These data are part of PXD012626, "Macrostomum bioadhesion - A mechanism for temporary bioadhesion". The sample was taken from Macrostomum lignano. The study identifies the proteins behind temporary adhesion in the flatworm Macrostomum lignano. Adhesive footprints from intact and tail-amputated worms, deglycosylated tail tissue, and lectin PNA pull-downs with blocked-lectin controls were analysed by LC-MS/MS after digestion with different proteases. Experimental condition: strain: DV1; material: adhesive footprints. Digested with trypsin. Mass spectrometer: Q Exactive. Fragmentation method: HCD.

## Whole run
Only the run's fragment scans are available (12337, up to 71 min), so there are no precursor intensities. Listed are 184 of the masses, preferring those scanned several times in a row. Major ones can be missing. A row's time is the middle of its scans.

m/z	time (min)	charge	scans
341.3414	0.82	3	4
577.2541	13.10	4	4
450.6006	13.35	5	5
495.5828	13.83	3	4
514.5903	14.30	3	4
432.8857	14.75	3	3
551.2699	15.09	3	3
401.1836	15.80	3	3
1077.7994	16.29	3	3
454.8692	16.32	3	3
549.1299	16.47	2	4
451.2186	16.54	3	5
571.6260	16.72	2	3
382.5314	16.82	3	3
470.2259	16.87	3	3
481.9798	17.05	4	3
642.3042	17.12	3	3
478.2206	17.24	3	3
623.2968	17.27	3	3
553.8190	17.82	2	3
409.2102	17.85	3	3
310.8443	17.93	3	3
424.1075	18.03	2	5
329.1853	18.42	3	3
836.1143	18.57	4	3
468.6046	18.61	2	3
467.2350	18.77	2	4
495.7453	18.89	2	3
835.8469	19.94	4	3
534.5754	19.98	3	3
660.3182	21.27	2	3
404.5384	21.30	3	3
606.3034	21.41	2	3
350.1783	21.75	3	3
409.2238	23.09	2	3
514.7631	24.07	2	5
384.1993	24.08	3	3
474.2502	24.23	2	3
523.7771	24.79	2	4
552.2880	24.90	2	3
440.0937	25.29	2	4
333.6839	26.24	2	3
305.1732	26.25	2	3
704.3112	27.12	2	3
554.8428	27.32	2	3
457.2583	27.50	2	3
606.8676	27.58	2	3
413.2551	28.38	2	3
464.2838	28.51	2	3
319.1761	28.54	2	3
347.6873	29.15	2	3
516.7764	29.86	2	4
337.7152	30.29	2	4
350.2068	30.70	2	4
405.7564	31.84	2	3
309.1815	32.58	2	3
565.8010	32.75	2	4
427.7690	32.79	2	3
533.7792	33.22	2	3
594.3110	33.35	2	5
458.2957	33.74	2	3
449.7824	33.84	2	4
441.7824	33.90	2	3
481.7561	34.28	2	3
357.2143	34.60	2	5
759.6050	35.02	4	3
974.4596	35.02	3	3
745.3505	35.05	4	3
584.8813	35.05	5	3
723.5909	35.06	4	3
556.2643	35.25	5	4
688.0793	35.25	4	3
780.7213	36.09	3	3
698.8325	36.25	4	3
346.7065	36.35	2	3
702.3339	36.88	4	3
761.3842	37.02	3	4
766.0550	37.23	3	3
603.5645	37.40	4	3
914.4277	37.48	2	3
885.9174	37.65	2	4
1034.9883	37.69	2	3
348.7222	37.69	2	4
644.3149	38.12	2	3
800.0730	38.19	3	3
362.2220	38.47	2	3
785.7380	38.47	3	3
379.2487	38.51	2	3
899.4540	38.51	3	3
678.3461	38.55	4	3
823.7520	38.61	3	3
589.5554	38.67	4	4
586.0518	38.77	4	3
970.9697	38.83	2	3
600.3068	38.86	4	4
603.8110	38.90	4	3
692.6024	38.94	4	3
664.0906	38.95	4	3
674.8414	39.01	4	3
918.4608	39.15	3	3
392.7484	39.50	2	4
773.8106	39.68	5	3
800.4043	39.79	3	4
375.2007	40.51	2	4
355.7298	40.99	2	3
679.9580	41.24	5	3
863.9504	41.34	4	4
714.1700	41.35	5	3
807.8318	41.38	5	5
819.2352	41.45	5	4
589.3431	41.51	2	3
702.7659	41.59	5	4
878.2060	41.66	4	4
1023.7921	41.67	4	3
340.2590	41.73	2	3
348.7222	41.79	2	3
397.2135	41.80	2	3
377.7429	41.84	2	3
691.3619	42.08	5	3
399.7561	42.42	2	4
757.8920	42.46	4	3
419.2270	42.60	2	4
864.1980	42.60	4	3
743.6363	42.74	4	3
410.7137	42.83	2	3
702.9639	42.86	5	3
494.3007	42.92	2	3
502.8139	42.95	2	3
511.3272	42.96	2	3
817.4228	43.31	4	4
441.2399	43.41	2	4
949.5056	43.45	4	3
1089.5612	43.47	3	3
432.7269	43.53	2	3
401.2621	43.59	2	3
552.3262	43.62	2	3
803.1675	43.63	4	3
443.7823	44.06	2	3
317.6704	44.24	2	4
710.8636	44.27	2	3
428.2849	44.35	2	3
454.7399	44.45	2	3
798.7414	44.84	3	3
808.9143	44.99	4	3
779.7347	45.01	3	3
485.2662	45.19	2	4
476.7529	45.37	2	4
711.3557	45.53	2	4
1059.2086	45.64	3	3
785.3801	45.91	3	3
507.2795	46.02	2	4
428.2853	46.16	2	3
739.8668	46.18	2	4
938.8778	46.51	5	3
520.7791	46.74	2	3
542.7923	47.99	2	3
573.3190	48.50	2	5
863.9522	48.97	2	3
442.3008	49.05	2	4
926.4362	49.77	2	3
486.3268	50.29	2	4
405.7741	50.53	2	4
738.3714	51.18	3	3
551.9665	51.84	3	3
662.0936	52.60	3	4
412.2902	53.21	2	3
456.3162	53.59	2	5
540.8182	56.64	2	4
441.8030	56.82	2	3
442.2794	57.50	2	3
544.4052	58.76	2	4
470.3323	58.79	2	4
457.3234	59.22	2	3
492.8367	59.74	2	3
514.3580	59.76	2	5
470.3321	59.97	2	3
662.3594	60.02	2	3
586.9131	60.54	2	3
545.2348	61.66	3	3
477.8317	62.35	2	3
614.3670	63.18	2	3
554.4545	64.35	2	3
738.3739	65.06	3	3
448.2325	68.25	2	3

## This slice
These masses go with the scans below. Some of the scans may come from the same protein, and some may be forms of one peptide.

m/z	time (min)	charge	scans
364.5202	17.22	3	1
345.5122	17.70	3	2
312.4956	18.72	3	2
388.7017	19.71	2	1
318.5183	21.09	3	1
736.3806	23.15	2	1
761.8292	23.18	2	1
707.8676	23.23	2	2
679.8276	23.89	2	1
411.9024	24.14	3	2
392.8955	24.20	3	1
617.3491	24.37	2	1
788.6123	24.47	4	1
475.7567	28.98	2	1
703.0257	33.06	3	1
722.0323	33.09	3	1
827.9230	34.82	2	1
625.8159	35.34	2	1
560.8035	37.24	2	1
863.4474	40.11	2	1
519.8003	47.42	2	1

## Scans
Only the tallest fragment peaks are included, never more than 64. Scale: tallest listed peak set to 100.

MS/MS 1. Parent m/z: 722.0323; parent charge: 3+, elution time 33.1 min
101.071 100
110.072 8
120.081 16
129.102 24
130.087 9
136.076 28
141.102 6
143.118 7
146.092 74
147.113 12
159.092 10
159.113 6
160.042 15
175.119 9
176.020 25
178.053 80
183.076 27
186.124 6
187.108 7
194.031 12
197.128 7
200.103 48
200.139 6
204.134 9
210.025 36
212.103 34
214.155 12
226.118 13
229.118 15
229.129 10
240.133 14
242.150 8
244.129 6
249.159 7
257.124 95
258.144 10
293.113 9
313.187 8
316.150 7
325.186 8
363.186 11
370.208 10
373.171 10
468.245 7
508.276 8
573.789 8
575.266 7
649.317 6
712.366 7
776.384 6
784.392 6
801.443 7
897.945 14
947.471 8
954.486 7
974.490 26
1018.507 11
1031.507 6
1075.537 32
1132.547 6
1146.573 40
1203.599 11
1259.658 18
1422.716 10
Fragment ions: 101.071 (a1), 129.102 (y1-H2O), 130.087 (y1-NH3), 136.076 (imm. Y), 147.113 (y1), 159.113 (int. SV-CO), 187.108 (int. SV), 214.155 (int. QI-CO), 226.118 (int. GSV-H2O), 229.118 (int. VE), 229.129 (a2), 242.150 (int. QI), 244.129 (int. GSV), 257.124 (b2), 258.144 (y2-H2O), 293.113 (int. EY), 316.150 (int. SVE), 363.186 (y3), 370.208 (b3), 373.171 (int. GSVE), 573.789 (y11^2), 575.266 (y5), 776.384 (y14^2), 897.945 (y17^2), 954.486 (y18^2), 974.490 (y9), 1075.537 (y10), 1146.573 (y11), 1259.658 (y12), 1422.716 (y13)
Best match: [Carbamidomethyl]-AQIGSVEYLATGSVRPDSEK
Confidence: speculative
From: VWFD domain-containing protein (A0A1I8GGF5), if the peptide is right

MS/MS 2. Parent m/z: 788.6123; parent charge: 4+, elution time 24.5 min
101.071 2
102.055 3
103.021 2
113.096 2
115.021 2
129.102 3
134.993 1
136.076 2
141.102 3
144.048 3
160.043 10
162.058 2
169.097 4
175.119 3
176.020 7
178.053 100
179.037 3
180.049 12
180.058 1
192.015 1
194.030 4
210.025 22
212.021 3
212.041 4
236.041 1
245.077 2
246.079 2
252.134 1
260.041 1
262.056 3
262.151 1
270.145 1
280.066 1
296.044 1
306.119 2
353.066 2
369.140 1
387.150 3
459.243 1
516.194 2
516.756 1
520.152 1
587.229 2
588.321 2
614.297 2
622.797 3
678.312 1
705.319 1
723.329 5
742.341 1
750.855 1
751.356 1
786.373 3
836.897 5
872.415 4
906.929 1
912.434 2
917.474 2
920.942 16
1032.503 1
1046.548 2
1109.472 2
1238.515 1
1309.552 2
Fragment ions: 101.071 (imm. Q), 102.055 (imm. E), 136.076 (imm. Y), 175.119 (y1), 252.134 (int. PAT-H2O), 270.145 (int. PAT), 387.150 (int. PSSD), 459.243 (y7^2), 516.194 (int. PSSDE), 516.756 (y8^2), 587.229 (int. PSSDEA), 588.321 (y4), 614.297 (y16^3), 622.797 (y10^2), 678.312 (y11-NH3^2), 705.319 (b6-H2O), 723.329 (b6), 742.341 (y12-NH3^2), 750.855 (y12^2), 751.356 (y12^2 isotope), 786.373 (y13^2), 836.897 (y14^2), 872.415 (y15^2), 912.434 (y16-NH3^2), 917.474 (y7), 920.942 (y16^2), 1032.503 (y8), 1109.472 (b10), 1238.515 (b11), 1309.552 (b12)
Best match: KYSQSEPSSDEAPATAQQPDDLTDEQRR at M+2
Confidence: good
From: VWFD domain-containing protein (A0A1I8GGF5)

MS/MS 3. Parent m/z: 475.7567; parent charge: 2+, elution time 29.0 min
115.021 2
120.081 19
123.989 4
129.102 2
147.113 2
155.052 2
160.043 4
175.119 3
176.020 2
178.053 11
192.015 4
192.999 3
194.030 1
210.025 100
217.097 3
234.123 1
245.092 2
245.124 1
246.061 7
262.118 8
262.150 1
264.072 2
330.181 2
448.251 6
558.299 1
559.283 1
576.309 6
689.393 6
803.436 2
Fragment ions: 120.081 (imm. F), 175.119 (y1), 234.123 (a2), 245.092 (b2-NH3), 245.124 (y2-NH3), 262.118 (b2), 262.150 (y2), 448.251 (y4), 558.299 (y5-H2O), 559.283 (y5-NH3), 576.309 (y5), 689.393 (y6), 803.436 (y7)
Best match: FNIQSVSR
Confidence: firm
From: VWFD domain-containing protein (A0A1I8GGF5)

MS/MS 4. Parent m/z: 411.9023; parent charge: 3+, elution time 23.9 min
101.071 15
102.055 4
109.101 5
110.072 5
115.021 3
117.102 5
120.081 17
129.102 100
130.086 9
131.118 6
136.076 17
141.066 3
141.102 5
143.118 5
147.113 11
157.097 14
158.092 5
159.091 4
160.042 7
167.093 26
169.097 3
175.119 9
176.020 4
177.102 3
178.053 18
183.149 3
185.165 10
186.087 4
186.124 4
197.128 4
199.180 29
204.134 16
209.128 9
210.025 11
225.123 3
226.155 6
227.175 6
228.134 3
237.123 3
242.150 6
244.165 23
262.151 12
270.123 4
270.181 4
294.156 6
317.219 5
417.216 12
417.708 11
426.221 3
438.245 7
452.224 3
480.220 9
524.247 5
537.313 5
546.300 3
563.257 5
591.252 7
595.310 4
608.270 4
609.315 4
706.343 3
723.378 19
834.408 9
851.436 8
Fragment ions: 101.071 (imm. Q), 102.055 (imm. E), 110.072 (imm. H), 129.102 (a2), 130.086 (y1-NH3), 147.113 (y1), 157.097 (b2), 158.092 (int. QG-CO), 186.087 (int. QG), 199.180 (int. II-CO), 226.155 (y2-H2O), 227.175 (int. II), 242.150 (int. IQ), 244.165 (y2), 270.181 (b3), 294.156 (int. VH[Carbamidomethyl]), 417.216 (y7-H2O^2), 417.708 (y7-NH3^2), 426.221 (y7^2), 438.245 (y3), 480.220 (int. GEVH[Carbamidomethyl]), 537.313 (y4), 723.378 (y6), 834.408 (y7-NH3), 851.436 (y7)
Best match: GVIIQGEVH[Carbamidomethyl]PK
Confidence: good
From: VWFD domain-containing protein (A0A1I8GGF5)

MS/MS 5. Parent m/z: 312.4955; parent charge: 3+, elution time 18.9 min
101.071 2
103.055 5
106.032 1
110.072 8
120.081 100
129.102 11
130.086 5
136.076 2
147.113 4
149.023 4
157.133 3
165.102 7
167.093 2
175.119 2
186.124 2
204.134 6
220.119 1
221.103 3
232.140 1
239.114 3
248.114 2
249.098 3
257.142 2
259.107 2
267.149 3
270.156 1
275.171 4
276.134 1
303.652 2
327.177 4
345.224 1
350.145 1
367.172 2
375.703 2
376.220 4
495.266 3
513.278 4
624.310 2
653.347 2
Fragment ions: 101.071 (imm. Q), 110.072 (imm. H), 120.081 (imm. F), 129.102 (y1-H2O), 130.086 (y1-NH3), 147.113 (y1), 186.124 (y2-H2O), 204.134 (y2), 221.103 (int. HT-H2O), 239.114 (int. HT), 257.142 (y5^2), 267.149 (a2), 275.171 (y3), 276.134 (int. FQ), 367.172 (int. QHT), 376.220 (y4), 495.266 (y5-H2O), 513.278 (y5), 624.310 (y6-NH3)
Best match: FFQHTAGK
Confidence: firm
From: VWFD domain-containing protein (A0A1I8GGF5)

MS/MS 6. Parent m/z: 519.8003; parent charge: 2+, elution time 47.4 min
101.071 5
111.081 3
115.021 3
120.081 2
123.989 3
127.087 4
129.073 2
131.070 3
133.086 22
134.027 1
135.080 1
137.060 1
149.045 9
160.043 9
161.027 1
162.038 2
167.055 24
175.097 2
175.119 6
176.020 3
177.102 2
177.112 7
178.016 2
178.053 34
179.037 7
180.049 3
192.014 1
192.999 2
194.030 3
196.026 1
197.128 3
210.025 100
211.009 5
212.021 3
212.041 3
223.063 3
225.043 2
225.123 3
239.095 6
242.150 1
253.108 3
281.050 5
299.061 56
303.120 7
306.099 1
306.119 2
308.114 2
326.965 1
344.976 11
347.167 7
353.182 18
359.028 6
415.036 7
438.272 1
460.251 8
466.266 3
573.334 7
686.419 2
Fragment ions: 101.071 (imm. Q), 175.119 (y1), 197.128 (a2), 225.123 (b2), 347.167 (y3), 353.182 (b3), 438.272 (a4), 460.251 (y4), 466.266 (b4), 573.334 (y5), 686.419 (y6)
Best match: [Gln->pyro-Glu]-QLQLLIGDR
Confidence: good
From: VWFD domain-containing protein (A0A1I8GGF5)

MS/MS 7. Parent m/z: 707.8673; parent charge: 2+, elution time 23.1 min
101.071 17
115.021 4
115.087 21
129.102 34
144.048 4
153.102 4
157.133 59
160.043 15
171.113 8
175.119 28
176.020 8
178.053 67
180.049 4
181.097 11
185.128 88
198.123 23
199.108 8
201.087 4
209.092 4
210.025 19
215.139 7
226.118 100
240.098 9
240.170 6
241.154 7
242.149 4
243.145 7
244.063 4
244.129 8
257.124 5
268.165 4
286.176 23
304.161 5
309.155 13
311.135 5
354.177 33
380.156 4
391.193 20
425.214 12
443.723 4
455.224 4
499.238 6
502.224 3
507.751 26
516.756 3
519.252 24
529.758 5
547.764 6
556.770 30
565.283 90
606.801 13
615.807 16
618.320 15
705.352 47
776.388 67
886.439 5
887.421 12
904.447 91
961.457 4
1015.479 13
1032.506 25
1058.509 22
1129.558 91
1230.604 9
Fragment ions: 101.071 (imm. Q), 157.133 (a2), 171.113 (int. TP-CO), 175.119 (y1), 181.097 (int. TP-H2O), 185.128 (b2), 198.123 (int. PQ-CO), 199.108 (int. TP), 215.139 (int. LT), 226.118 (int. PQ), 257.124 (int. QQ), 268.165 (b3-H2O), 286.176 (b3), 304.161 (y2), 354.177 (int. PQQ), 391.193 (y3), 425.214 (int. PQQA), 443.723 (y8-H2O^2), 455.224 (int. TPQQ), 502.224 (y4-NH3), 507.751 (y9-H2O^2), 516.756 (y9^2), 519.252 (y4), 556.770 (y10-NH3^2), 565.283 (y10^2), 606.801 (y11-H2O^2), 615.807 (y11^2), 618.320 (y5), 705.352 (y6), 776.388 (y7), 886.439 (y8-H2O), 887.421 (y8-NH3), 904.447 (y8), 1015.479 (y9-NH3), 1032.506 (y9), 1129.558 (y10), 1230.604 (y11)
Best match: ALTPQQASVQSER
Confidence: firm
From: VWFD domain-containing protein (A0A1I8GGF5)

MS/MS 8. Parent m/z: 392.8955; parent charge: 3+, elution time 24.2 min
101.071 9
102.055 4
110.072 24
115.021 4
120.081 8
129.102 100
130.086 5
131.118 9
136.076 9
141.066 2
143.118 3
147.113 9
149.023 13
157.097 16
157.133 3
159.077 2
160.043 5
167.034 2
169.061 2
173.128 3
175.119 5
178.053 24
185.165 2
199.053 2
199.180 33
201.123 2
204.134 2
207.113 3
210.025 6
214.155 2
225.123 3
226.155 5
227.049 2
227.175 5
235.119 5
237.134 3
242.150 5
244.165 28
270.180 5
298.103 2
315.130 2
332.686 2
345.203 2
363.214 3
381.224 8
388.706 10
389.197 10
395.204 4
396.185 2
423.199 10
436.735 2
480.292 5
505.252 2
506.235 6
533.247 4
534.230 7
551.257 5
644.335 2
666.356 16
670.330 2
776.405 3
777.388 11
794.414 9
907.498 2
Compared with scan 4, the neutral mass is about 57.02 Da lighter. The peaks in common include scan 4's b2, b3, y1 and y2. Shifted by that mass: scan 4's y3 to 381.224, y4 to 480.292, y6 to 666.356, y7 to 794.414.
Fragment ions: 101.071 (imm. Q), 102.055 (imm. E), 110.072 (imm. H), 129.102 (a2), 130.086 (y1-NH3), 147.113 (y1), 157.097 (b2), 199.180 (int. II-CO), 214.155 (int. IQ-CO), 226.155 (y2-H2O), 227.175 (int. II), 235.119 (int. HP), 237.134 (int. VH), 242.150 (int. IQ), 244.165 (y2), 270.180 (b3), 315.130 (int. QGE), 363.214 (y3-H2O), 381.224 (y3), 388.706 (y7-H2O^2), 389.197 (y7-NH3^2), 423.199 (int. GEVH), 480.292 (y4), 666.356 (y6), 776.405 (y7-H2O), 777.388 (y7-NH3), 794.414 (y7), 907.498 (y8)
Best match: GVIIQGEVHPK
Confidence: firm
From: VWFD domain-containing protein (A0A1I8GGF5)

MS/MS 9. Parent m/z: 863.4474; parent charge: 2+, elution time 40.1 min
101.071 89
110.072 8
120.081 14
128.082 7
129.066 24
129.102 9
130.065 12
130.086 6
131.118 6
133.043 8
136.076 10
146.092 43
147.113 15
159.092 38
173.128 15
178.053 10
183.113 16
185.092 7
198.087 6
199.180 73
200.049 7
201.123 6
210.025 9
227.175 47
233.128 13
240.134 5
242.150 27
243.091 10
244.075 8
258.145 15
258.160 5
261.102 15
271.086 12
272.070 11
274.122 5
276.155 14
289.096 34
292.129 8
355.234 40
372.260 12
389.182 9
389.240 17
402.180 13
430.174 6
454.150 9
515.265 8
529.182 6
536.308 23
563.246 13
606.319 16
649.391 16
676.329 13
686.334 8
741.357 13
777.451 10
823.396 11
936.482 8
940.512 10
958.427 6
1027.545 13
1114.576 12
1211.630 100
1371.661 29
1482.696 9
Fragment ions: 101.071 (imm. Q), 120.081 (imm. F), 129.102 (y1-H2O), 130.086 (y1-NH3), 133.043 (imm. C(cam)), 136.076 (imm. Y), 147.113 (y1), 185.092 (int. PS), 199.180 (a2), 227.175 (b2), 242.150 (int. LQ), 258.145 (y2-H2O), 261.102 (int. QC[Carbamidomethyl]-CO), 276.155 (y2), 289.096 (int. QC[Carbamidomethyl]), 292.129 (int. YQ), 355.234 (b3), 389.240 (y3), 402.180 (int. LQC[Carbamidomethyl]), 515.265 (b4), 536.308 (y4), 563.246 (int. PSSYQ), 606.319 (y10^2), 649.391 (y5), 676.329 (int. PSSYQL), 686.334 (y11^2), 741.357 (y12-H2O^2), 777.451 (y6), 940.512 (y7), 1027.545 (y8), 1114.576 (y9), 1211.630 (y10), 1371.661 (y11), 1482.696 (y12-NH3)
Best match: ILQC[Carbamidomethyl]PSSYQLFLEK
Confidence: firm
From: VWFD domain-containing protein (A0A1I8GGF5)

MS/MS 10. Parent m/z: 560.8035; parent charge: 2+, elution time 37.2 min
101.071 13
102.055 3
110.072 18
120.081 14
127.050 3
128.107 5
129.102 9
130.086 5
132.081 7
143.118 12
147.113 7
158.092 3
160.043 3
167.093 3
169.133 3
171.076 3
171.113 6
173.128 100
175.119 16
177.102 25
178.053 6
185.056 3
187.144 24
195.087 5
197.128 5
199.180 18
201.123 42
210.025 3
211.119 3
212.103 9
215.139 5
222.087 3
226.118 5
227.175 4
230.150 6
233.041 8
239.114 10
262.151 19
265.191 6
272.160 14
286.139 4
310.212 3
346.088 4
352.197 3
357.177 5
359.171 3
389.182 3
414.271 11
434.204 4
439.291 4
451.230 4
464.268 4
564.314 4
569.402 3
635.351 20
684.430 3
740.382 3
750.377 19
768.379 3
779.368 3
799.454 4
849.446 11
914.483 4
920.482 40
Fragment ions: 102.055 (imm. E), 120.081 (imm. F), 143.118 (int. VA-CO), 158.092 (y1-NH3), 171.113 (int. VA), 173.128 (a2), 175.119 (y1), 201.123 (b2), 272.160 (b3), 286.139 (int. AVD), 357.177 (int. AVDA), 434.204 (y3-NH3), 451.230 (y3), 564.314 (y4), 635.351 (y5), 750.377 (y6), 849.446 (y7), 920.482 (y8)
Best match: TVAVDAIFER
Confidence: firm
From: VWFD domain-containing protein (A0A1I8GGF5)

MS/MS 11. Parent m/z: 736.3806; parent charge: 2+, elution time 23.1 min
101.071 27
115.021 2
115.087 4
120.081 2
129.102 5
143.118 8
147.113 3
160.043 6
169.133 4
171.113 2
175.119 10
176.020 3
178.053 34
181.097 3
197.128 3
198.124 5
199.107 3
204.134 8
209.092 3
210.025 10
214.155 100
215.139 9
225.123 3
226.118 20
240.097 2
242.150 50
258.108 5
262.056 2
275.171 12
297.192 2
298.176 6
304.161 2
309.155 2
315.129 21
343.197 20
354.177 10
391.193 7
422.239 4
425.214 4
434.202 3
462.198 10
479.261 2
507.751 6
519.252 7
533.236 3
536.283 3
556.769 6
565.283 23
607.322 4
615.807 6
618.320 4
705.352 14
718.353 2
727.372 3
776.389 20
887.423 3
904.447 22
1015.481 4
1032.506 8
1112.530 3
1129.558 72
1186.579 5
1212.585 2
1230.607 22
Relative to scan 7, the neutral mass is about 57.03 Da heavier. Recurring here: scan 7's y6, y7, y8, y9, y10, y10^2, y11 and y11^2. Moved by the same mass: that scan's b2 to 242.150, b3 to 343.197.
Fragment ions: 101.071 (a1), 171.113 (int. TP-CO), 175.119 (y1), 181.097 (int. TP-H2O), 197.128 (int. LT-H2O), 198.124 (int. PQ-CO), 199.107 (int. TP), 214.155 (a2), 215.139 (int. LT), 226.118 (int. PQ), 242.150 (b2), 304.161 (y2), 343.197 (b3), 354.177 (int. PQQ), 391.193 (y3), 422.239 (b4-H2O), 425.214 (int. PQQA), 507.751 (y9-H2O^2), 519.252 (y4), 556.769 (y10-NH3^2), 565.283 (y10^2), 615.807 (y11^2), 618.320 (y5), 705.352 (y6), 727.372 (parent-H2O^2), 776.389 (y7), 887.423 (y8-NH3), 904.447 (y8), 1015.481 (y9-NH3), 1032.506 (y9), 1112.530 (y10-NH3), 1129.558 (y10), 1212.585 (y11-H2O), 1230.607 (y11)
Best match: [Carbamidomethyl]-ALTPQQASVQSER
Confidence: fair
From: VWFD domain-containing protein (A0A1I8GGF5), if the peptide is right

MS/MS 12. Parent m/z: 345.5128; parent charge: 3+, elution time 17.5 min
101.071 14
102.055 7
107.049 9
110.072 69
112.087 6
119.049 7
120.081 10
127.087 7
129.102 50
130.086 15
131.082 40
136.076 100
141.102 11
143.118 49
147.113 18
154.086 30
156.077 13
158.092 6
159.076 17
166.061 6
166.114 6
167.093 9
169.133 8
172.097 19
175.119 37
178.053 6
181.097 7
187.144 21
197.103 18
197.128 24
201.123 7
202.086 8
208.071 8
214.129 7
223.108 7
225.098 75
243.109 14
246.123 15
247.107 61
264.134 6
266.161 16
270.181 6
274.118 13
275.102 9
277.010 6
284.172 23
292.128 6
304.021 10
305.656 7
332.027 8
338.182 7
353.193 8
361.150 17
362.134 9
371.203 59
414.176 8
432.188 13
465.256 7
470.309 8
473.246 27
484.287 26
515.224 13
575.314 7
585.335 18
Fragment ions: 101.071 (a1), 110.072 (imm. H), 129.102 (y1-H2O), 130.086 (y1-NH3), 136.076 (imm. Y), 147.113 (y1), 264.134 (a2), 266.161 (y2-H2O), 274.118 (b2-H2O), 275.102 (b2-NH3), 284.172 (y2), 292.128 (b2), 338.182 (int. ISH), 353.193 (y3-H2O), 361.150 (b3-H2O), 362.134 (b3-NH3), 371.203 (y3), 432.188 (b4-H2O), 484.287 (y4), 585.335 (y5)
Best match: QYSATISHK
Confidence: firm
From: VWFD domain-containing protein (A0A1I8GGF5)

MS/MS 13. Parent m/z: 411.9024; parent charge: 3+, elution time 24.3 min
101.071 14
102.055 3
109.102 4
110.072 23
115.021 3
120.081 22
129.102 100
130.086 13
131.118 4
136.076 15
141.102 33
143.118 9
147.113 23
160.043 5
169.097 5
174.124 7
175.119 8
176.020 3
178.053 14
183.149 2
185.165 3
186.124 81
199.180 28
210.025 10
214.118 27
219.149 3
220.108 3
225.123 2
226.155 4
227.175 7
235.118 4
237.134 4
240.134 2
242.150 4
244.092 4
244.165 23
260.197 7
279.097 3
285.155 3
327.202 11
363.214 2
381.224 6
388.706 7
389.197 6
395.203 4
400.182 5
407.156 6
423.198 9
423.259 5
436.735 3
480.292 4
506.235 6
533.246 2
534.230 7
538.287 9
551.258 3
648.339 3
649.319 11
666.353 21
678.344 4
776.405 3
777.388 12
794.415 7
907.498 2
Against scan 8, the neutral mass is about 57.02 Da heavier. Shared peaks include that scan's y1, y2, y3, y4, y6, y7 and y8. Moved by the same mass: that scan's b2 to 214.118, b3 to 327.202.
Fragment ions: 101.071 (imm. Q), 102.055 (imm. E), 110.072 (imm. H), 129.102 (y1-H2O), 130.086 (y1-NH3), 147.113 (y1), 186.124 (a2), 199.180 (int. II-CO), 214.118 (b2), 226.155 (y2-H2O), 227.175 (int. II), 235.118 (int. HP), 237.134 (int. VH), 242.150 (int. IQ), 244.165 (y2), 327.202 (b3), 363.214 (y3-H2O), 381.224 (y3), 388.706 (y7-H2O^2), 389.197 (y7-NH3^2), 423.198 (int. GEVH), 480.292 (y4), 666.353 (y6), 776.405 (y7-H2O), 777.388 (y7-NH3), 794.415 (y7), 907.498 (y8)
Best match: [Carbamidomethyl]-GVIIQGEVHPK
Confidence: fair
From: VWFD domain-containing protein (A0A1I8GGF5), if the peptide is right

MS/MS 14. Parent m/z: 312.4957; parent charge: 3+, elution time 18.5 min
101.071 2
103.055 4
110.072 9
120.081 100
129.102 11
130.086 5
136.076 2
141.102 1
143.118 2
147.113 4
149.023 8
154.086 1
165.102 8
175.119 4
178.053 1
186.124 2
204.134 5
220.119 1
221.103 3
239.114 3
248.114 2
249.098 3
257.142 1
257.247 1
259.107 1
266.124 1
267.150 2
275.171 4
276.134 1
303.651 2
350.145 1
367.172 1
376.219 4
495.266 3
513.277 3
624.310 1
The same precursor as scan 5 and at about the same time. Recurring here: scan 5's y1, y2, y3, y4, y5 and y5^2.
Fragment ions: 101.071 (imm. Q), 110.072 (imm. H), 120.081 (imm. F), 129.102 (y1-H2O), 130.086 (y1-NH3), 147.113 (y1), 186.124 (y2-H2O), 204.134 (y2), 221.103 (int. HT-H2O), 239.114 (int. HT), 257.142 (y5^2), 266.124 (int. QH), 267.150 (a2), 275.171 (y3), 276.134 (int. FQ), 367.172 (int. QHT), 376.219 (y4), 495.266 (y5-H2O), 513.277 (y5), 624.310 (y6-NH3)
Best match: FFQHTAGK
Confidence: firm
From: VWFD domain-containing protein (A0A1I8GGF5)

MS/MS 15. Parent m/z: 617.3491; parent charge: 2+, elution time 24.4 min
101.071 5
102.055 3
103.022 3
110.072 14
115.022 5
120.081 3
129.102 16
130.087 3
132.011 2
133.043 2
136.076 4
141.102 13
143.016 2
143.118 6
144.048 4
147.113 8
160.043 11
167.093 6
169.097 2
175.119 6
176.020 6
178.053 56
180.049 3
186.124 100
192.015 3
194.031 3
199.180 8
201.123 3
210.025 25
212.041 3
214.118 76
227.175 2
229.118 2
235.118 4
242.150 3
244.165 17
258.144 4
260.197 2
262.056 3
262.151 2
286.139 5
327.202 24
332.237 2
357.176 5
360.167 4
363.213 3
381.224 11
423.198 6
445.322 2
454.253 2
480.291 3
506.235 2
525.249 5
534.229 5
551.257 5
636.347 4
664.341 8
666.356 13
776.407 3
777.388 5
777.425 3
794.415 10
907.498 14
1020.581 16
Relative to scan 8, this peptide measures about 57.02 Da heavier. The peaks in common include scan 8's y1, y2, y3, y4, y6, y7 and y8. Shifted by that mass: scan 8's b2 to 214.118, b3 to 327.202.
Fragment ions: 101.071 (imm. Q), 102.055 (imm. E), 110.072 (imm. H), 129.102 (y1-H2O), 130.087 (y1-NH3), 147.113 (y1), 186.124 (a2), 199.180 (int. II-CO), 201.123 (int. EV-CO), 214.118 (b2), 227.175 (int. II), 229.118 (int. EV), 235.118 (int. HP), 242.150 (int. IQ), 244.165 (y2), 286.139 (int. GEV), 327.202 (b3), 363.213 (y3-H2O), 381.224 (y3), 423.198 (int. GEVH), 454.253 (y8^2), 480.291 (y4), 666.356 (y6), 776.407 (y7-H2O), 777.388 (y7-NH3), 794.415 (y7), 907.498 (y8), 1020.581 (y9)
Best match: [Carbamidomethyl]-GVIIQGEVHPK
Confidence: fair
From: VWFD domain-containing protein (A0A1I8GGF5), if the peptide is right

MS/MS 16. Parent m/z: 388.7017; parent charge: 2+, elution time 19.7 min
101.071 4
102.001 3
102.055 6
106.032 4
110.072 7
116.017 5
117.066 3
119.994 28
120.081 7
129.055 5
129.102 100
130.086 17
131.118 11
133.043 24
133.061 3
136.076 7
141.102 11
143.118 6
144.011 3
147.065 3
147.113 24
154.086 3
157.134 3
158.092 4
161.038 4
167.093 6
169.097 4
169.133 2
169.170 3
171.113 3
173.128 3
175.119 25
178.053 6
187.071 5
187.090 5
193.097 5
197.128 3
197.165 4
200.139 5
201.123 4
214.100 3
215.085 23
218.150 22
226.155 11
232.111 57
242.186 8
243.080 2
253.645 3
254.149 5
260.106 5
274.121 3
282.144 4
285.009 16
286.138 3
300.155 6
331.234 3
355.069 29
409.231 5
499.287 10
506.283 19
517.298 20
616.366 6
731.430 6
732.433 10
Fragment ions: 102.055 (imm. E), 129.102 (y1-H2O), 130.086 (y1-NH3), 133.043 (a1), 147.113 (y1), 200.139 (y2-H2O), 201.123 (y2-NH3), 218.150 (y2), 232.111 (a2), 260.106 (b2), 282.144 (int. EGL-H2O), 286.138 (int. VEG), 300.155 (int. EGL), 331.234 (y3), 499.287 (y5-H2O), 517.298 (y5), 616.366 (y6)
Best match: C[Carbamidomethyl]VEGLAK
Confidence: good
From: VWFD domain-containing protein (A0A1I8GGF5)

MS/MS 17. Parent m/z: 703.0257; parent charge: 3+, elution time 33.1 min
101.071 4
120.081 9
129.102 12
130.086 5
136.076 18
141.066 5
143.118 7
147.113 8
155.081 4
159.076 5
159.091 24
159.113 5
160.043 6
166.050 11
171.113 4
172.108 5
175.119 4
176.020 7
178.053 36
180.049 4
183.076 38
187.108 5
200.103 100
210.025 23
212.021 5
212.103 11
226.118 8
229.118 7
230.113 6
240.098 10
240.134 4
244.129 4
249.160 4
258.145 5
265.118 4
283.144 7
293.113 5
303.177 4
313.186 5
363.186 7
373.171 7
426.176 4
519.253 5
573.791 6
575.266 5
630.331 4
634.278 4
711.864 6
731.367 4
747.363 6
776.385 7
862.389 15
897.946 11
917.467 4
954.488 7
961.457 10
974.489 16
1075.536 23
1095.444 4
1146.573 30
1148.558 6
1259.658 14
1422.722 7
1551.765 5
Fragment ions: 101.071 (imm. Q), 129.102 (y1-H2O), 130.086 (y1-NH3), 136.076 (imm. Y), 141.066 (int. TG-H2O), 143.118 (int. IG-CO), 147.113 (y1), 159.076 (int. TG), 159.113 (int. SV-CO), 171.113 (int. IG), 172.108 (a2), 183.076 (b2-NH3), 187.108 (int. SV), 200.103 (b2), 212.103 (int. ATG-H2O), 226.118 (int. GSV-H2O), 229.118 (int. VE), 230.113 (int. ATG), 244.129 (int. GSV), 258.145 (y2-H2O), 265.118 (int. EY-CO), 293.113 (int. EY), 313.186 (b3), 363.186 (y3), 373.171 (int. GSVE), 573.791 (y11^2), 575.266 (y5), 630.331 (y12^2), 711.864 (y13^2), 731.367 (y6), 776.385 (y14^2), 897.946 (y17^2), 917.467 (y8), 954.488 (y18^2), 974.489 (y9), 1075.536 (y10), 1146.573 (y11), 1259.658 (y12), 1422.722 (y13), 1551.765 (y14)
Best match: AQIGSVEYLATGSVRPDSEK
Confidence: firm
From: VWFD domain-containing protein (A0A1I8GGF5)

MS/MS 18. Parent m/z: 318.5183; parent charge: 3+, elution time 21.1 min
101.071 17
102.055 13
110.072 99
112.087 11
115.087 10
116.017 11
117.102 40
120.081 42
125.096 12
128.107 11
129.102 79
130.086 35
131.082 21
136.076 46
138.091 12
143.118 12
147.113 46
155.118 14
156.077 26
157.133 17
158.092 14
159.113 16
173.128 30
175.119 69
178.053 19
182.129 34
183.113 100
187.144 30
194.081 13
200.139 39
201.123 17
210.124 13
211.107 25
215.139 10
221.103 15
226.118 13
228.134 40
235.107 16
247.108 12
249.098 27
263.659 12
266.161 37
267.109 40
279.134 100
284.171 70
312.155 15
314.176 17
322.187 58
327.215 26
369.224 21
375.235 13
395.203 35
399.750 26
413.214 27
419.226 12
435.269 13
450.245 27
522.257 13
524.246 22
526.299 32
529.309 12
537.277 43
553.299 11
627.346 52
Fragment ions: 101.071 (imm. Q), 102.055 (imm. E), 110.072 (imm. H), 129.102 (y1-H2O), 130.086 (y1-NH3), 147.113 (y1), 200.139 (a2), 210.124 (b2-H2O), 211.107 (b2-NH3), 228.134 (b2), 266.161 (y2-H2O), 284.171 (y2), 314.176 (y5^2), 395.203 (y3-H2O), 413.214 (y3), 419.226 (y7-NH3^2), 526.299 (y4), 627.346 (y5)
Best match: VQVTLEHK
Confidence: tentative
Other contenders: VQVTIEHK - tentative
From: VWFD domain-containing protein (A0A1I8GGF5)

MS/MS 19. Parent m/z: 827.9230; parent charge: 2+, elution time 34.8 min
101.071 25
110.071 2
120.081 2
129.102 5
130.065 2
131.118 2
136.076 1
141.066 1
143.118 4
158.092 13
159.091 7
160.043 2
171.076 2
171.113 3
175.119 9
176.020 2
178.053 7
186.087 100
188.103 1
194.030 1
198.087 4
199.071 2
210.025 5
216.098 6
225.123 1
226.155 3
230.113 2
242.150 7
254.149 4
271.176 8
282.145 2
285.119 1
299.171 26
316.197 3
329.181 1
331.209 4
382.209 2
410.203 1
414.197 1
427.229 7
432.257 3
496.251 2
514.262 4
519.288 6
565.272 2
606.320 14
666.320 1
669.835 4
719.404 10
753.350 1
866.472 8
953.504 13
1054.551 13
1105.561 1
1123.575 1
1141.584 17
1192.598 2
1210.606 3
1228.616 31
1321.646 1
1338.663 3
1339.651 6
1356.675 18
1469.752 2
Fragment ions: 101.071 (a1), 120.081 (imm. F), 143.118 (int. GI-CO), 158.092 (a2), 171.113 (int. GI), 175.119 (y1), 186.087 (b2), 188.103 (int. QS-CO), 198.087 (int. QS-H2O), 216.098 (int. QS), 242.150 (int. IQ), 271.176 (a3), 299.171 (b3), 329.181 (int. IQS), 331.209 (y3), 410.203 (b4-NH3), 427.229 (b4), 432.257 (y4), 496.251 (b5-H2O), 514.262 (b5), 519.288 (y5), 606.320 (y6), 669.835 (y13-H2O^2), 719.404 (y7), 866.472 (y8), 953.504 (y9), 1054.551 (y10), 1123.575 (y11-H2O), 1141.584 (y11), 1210.606 (y12-H2O), 1228.616 (y12), 1338.663 (y13-H2O), 1339.651 (y13-NH3), 1356.675 (y13), 1469.752 (y14)
Best match: [Carbamidomethyl]-AGIQSSTSFLSSTGVR
Confidence: fair
From: VWFD domain-containing protein (A0A1I8GGF5), if the peptide is right

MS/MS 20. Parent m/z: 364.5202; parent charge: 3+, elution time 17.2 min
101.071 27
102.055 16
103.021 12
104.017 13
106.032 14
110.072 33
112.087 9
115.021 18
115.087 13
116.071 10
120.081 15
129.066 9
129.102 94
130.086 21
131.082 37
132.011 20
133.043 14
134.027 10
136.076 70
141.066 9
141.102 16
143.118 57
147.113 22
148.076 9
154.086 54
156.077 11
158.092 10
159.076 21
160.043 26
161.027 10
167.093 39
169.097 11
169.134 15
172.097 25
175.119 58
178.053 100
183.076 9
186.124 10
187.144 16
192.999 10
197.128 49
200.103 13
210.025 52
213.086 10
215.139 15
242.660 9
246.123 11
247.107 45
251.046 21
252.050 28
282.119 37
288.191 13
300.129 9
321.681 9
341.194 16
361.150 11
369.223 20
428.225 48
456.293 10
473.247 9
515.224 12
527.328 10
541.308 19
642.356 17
Against scan 12, this peptide measures about 57.02 Da heavier. The peaks in common include scan 12's y1. Moved by the same mass: that scan's y2 to 341.194, y3 to 428.225, y4 to 541.308, y5 to 642.356.
Fragment ions: 101.071 (a1), 110.072 (imm. H), 129.102 (y1-H2O), 130.086 (y1-NH3), 136.076 (imm. Y), 147.113 (y1), 321.681 (y5^2), 341.194 (y2), 361.150 (b3-H2O), 428.225 (y3), 473.247 (y8-H2O^2), 541.308 (y4), 642.356 (y5)
Best match: QYSATISH[Carbamidomethyl]K
Confidence: fair
From: VWFD domain-containing protein (A0A1I8GGF5), if the peptide is right

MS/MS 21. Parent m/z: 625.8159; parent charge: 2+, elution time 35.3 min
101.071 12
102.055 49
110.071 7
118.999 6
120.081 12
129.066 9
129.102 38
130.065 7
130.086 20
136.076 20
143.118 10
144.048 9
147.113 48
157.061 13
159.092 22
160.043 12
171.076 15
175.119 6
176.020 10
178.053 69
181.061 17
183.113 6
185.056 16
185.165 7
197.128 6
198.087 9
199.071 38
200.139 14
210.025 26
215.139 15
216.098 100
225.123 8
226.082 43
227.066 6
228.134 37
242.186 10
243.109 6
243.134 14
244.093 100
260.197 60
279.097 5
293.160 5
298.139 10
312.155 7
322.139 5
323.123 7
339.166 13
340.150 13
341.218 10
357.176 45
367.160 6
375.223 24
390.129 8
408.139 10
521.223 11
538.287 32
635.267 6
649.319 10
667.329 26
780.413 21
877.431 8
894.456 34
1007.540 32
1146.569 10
Fragment ions: 102.055 (imm. E), 129.102 (y1-H2O), 130.086 (y1-NH3), 136.076 (imm. Y), 147.113 (y1), 200.139 (int. LN-CO), 215.139 (int. EL-CO), 216.098 (a2), 225.123 (int. EL-H2O), 226.082 (b2-H2O), 227.066 (b2-NH3), 228.134 (int. LN), 242.186 (y2-H2O), 243.134 (int. EL), 244.093 (b2), 260.197 (y2), 279.097 (int. YD), 339.166 (b3-H2O), 340.150 (b3-NH3), 341.218 (int. LNL), 357.176 (b3), 375.223 (y3), 390.129 (int. EYD-H2O), 408.139 (int. EYD), 521.223 (int. LEYD), 538.287 (y4), 649.319 (y5-H2O), 667.329 (y5), 780.413 (y6), 877.431 (y7-NH3), 894.456 (y7), 1007.540 (y8)
Best match: NELNLEYDLK
Confidence: firm
From: VWFD domain-containing protein (A0A1I8GGF5)

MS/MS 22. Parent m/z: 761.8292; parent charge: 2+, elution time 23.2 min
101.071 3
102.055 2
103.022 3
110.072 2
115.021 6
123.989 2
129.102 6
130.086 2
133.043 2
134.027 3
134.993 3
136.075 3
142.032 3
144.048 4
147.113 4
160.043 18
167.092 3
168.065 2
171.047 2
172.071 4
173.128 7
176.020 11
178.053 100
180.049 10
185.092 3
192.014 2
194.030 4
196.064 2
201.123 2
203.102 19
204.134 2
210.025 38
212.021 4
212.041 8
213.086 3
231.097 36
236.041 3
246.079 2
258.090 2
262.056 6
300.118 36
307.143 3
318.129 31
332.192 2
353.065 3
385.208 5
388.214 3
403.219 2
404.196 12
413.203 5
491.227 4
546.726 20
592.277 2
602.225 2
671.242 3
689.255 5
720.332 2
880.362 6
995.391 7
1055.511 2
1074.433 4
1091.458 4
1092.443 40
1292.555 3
Fragment ions: 101.071 (imm. Q), 102.055 (imm. E), 129.102 (y1-H2O), 130.086 (y1-NH3), 133.043 (imm. C(cam)), 147.113 (y1), 173.128 (int. SL-CO), 185.092 (int. SP), 201.123 (int. SL), 203.102 (a2), 213.086 (b2-H2O), 231.097 (b2), 258.090 (int. PC[Carbamidomethyl]), 300.118 (b3-H2O), 307.143 (y2), 318.129 (b3), 404.196 (y3), 413.203 (b4-H2O), 491.227 (y4), 546.726 (y9^2), 592.277 (y5), 602.225 (int. PN[Deamidated]C[Carbamidomethyl]QT), 689.255 (int. PN[Deamidated]C[Carbamidomethyl]QTS), 720.332 (y6), 880.362 (y7), 995.391 (y8), 1074.433 (y9-H2O), 1092.443 (y9), 1292.555 (y11)
Best match: TESLPN[Deamidated]C[Carbamidomethyl]QTSPC[Carbamidomethyl]K
Confidence: firm
From: VWFD domain-containing protein (A0A1I8GGF5)

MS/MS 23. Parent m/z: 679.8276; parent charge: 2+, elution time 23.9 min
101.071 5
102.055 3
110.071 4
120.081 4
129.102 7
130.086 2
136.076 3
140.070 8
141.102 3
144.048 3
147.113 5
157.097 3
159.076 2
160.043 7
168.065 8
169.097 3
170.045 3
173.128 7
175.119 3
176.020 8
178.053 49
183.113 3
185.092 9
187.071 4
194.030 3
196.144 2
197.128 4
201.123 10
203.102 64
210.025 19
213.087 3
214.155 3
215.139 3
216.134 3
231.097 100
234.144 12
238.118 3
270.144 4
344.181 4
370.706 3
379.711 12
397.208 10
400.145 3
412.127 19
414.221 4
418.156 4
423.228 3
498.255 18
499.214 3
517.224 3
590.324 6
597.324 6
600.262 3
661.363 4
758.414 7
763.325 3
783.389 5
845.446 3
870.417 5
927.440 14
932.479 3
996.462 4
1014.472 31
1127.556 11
Fragment ions: 102.055 (imm. E), 129.102 (y1-H2O), 130.086 (y1-NH3), 136.076 (imm. Y), 147.113 (y1), 159.076 (int. GE-CO), 173.128 (int. IS-CO), 183.113 (int. IS-H2O), 187.071 (int. GE), 201.123 (int. IS), 203.102 (a2), 213.087 (b2-H2O), 216.134 (y2-H2O), 231.097 (b2), 234.144 (y2), 344.181 (b3), 397.208 (y3), 498.255 (y4), 597.324 (y5), 783.389 (y7), 870.417 (y8), 927.440 (y9), 996.462 (y10-H2O), 1014.472 (y10), 1127.556 (y11)
Best match: TEISGSGEVTYSK at M+1
Confidence: firm
From: VWFD domain-containing protein (A0A1I8GGF5)

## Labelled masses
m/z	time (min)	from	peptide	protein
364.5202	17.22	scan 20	QYSATISH[Carbamidomethyl]K (uncertain)	VWFD domain-containing protein (A0A1I8GGF5), if the peptide is right
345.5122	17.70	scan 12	QYSATISHK	VWFD domain-containing protein (A0A1I8GGF5)
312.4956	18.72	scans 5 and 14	FFQHTAGK	VWFD domain-containing protein (A0A1I8GGF5)
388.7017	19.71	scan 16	C[Carbamidomethyl]VEGLAK	VWFD domain-containing protein (A0A1I8GGF5)
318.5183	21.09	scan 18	VQVTLEHK (I or L uncertain)	VWFD domain-containing protein (A0A1I8GGF5)
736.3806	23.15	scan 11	[Carbamidomethyl]-ALTPQQASVQSER (uncertain)	VWFD domain-containing protein (A0A1I8GGF5), if the peptide is right
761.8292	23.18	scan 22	TESLPN[Deamidated]C[Carbamidomethyl]QTSPC[Carbamidomethyl]K	VWFD domain-containing protein (A0A1I8GGF5)
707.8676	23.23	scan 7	ALTPQQASVQSER	VWFD domain-containing protein (A0A1I8GGF5)
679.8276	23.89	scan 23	TEISGSGEVTYSK at M+1	VWFD domain-containing protein (A0A1I8GGF5)
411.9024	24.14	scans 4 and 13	GVIIQGEVH[Carbamidomethyl]PK	VWFD domain-containing protein (A0A1I8GGF5)
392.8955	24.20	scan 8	GVIIQGEVHPK	VWFD domain-containing protein (A0A1I8GGF5)
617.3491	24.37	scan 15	[Carbamidomethyl]-GVIIQGEVHPK (uncertain)	VWFD domain-containing protein (A0A1I8GGF5), if the peptide is right
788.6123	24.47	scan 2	KYSQSEPSSDEAPATAQQPDDLTDEQRR at M+2	VWFD domain-containing protein (A0A1I8GGF5)
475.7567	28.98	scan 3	FNIQSVSR	VWFD domain-containing protein (A0A1I8GGF5)
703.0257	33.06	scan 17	AQIGSVEYLATGSVRPDSEK	VWFD domain-containing protein (A0A1I8GGF5)
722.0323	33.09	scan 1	[Carbamidomethyl]-AQIGSVEYLATGSVRPDSEK (only a guess)	VWFD domain-containing protein (A0A1I8GGF5), if the peptide is right
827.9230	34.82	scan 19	[Carbamidomethyl]-AGIQSSTSFLSSTGVR (uncertain)	VWFD domain-containing protein (A0A1I8GGF5), if the peptide is right
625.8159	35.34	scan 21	NELNLEYDLK	VWFD domain-containing protein (A0A1I8GGF5)
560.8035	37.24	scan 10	TVAVDAIFER	VWFD domain-containing protein (A0A1I8GGF5)
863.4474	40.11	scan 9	ILQC[Carbamidomethyl]PSSYQLFLEK	VWFD domain-containing protein (A0A1I8GGF5)
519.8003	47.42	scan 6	[Gln->pyro-Glu]-QLQLLIGDR	VWFD domain-containing protein (A0A1I8GGF5)

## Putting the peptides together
- Scans 2, 3, 4, 5, 6, 7, 8, 9, 10, 12, 14, 16, 17, 18, 21, 22 and 23: 15 peptides of VWFD domain-containing protein (A0A1I8GGF5). These scans cover residues 747-774, 892-901, 954-961, 967-986, 997-1023, 1044-1052, 1061-1068, 1104-1134, 1141-1148, 1172-1181, 1258-1266 and 1295-1307 of its 3924 residues. Scans 1, 11, 13, 15, 19 and 20 may belong here too.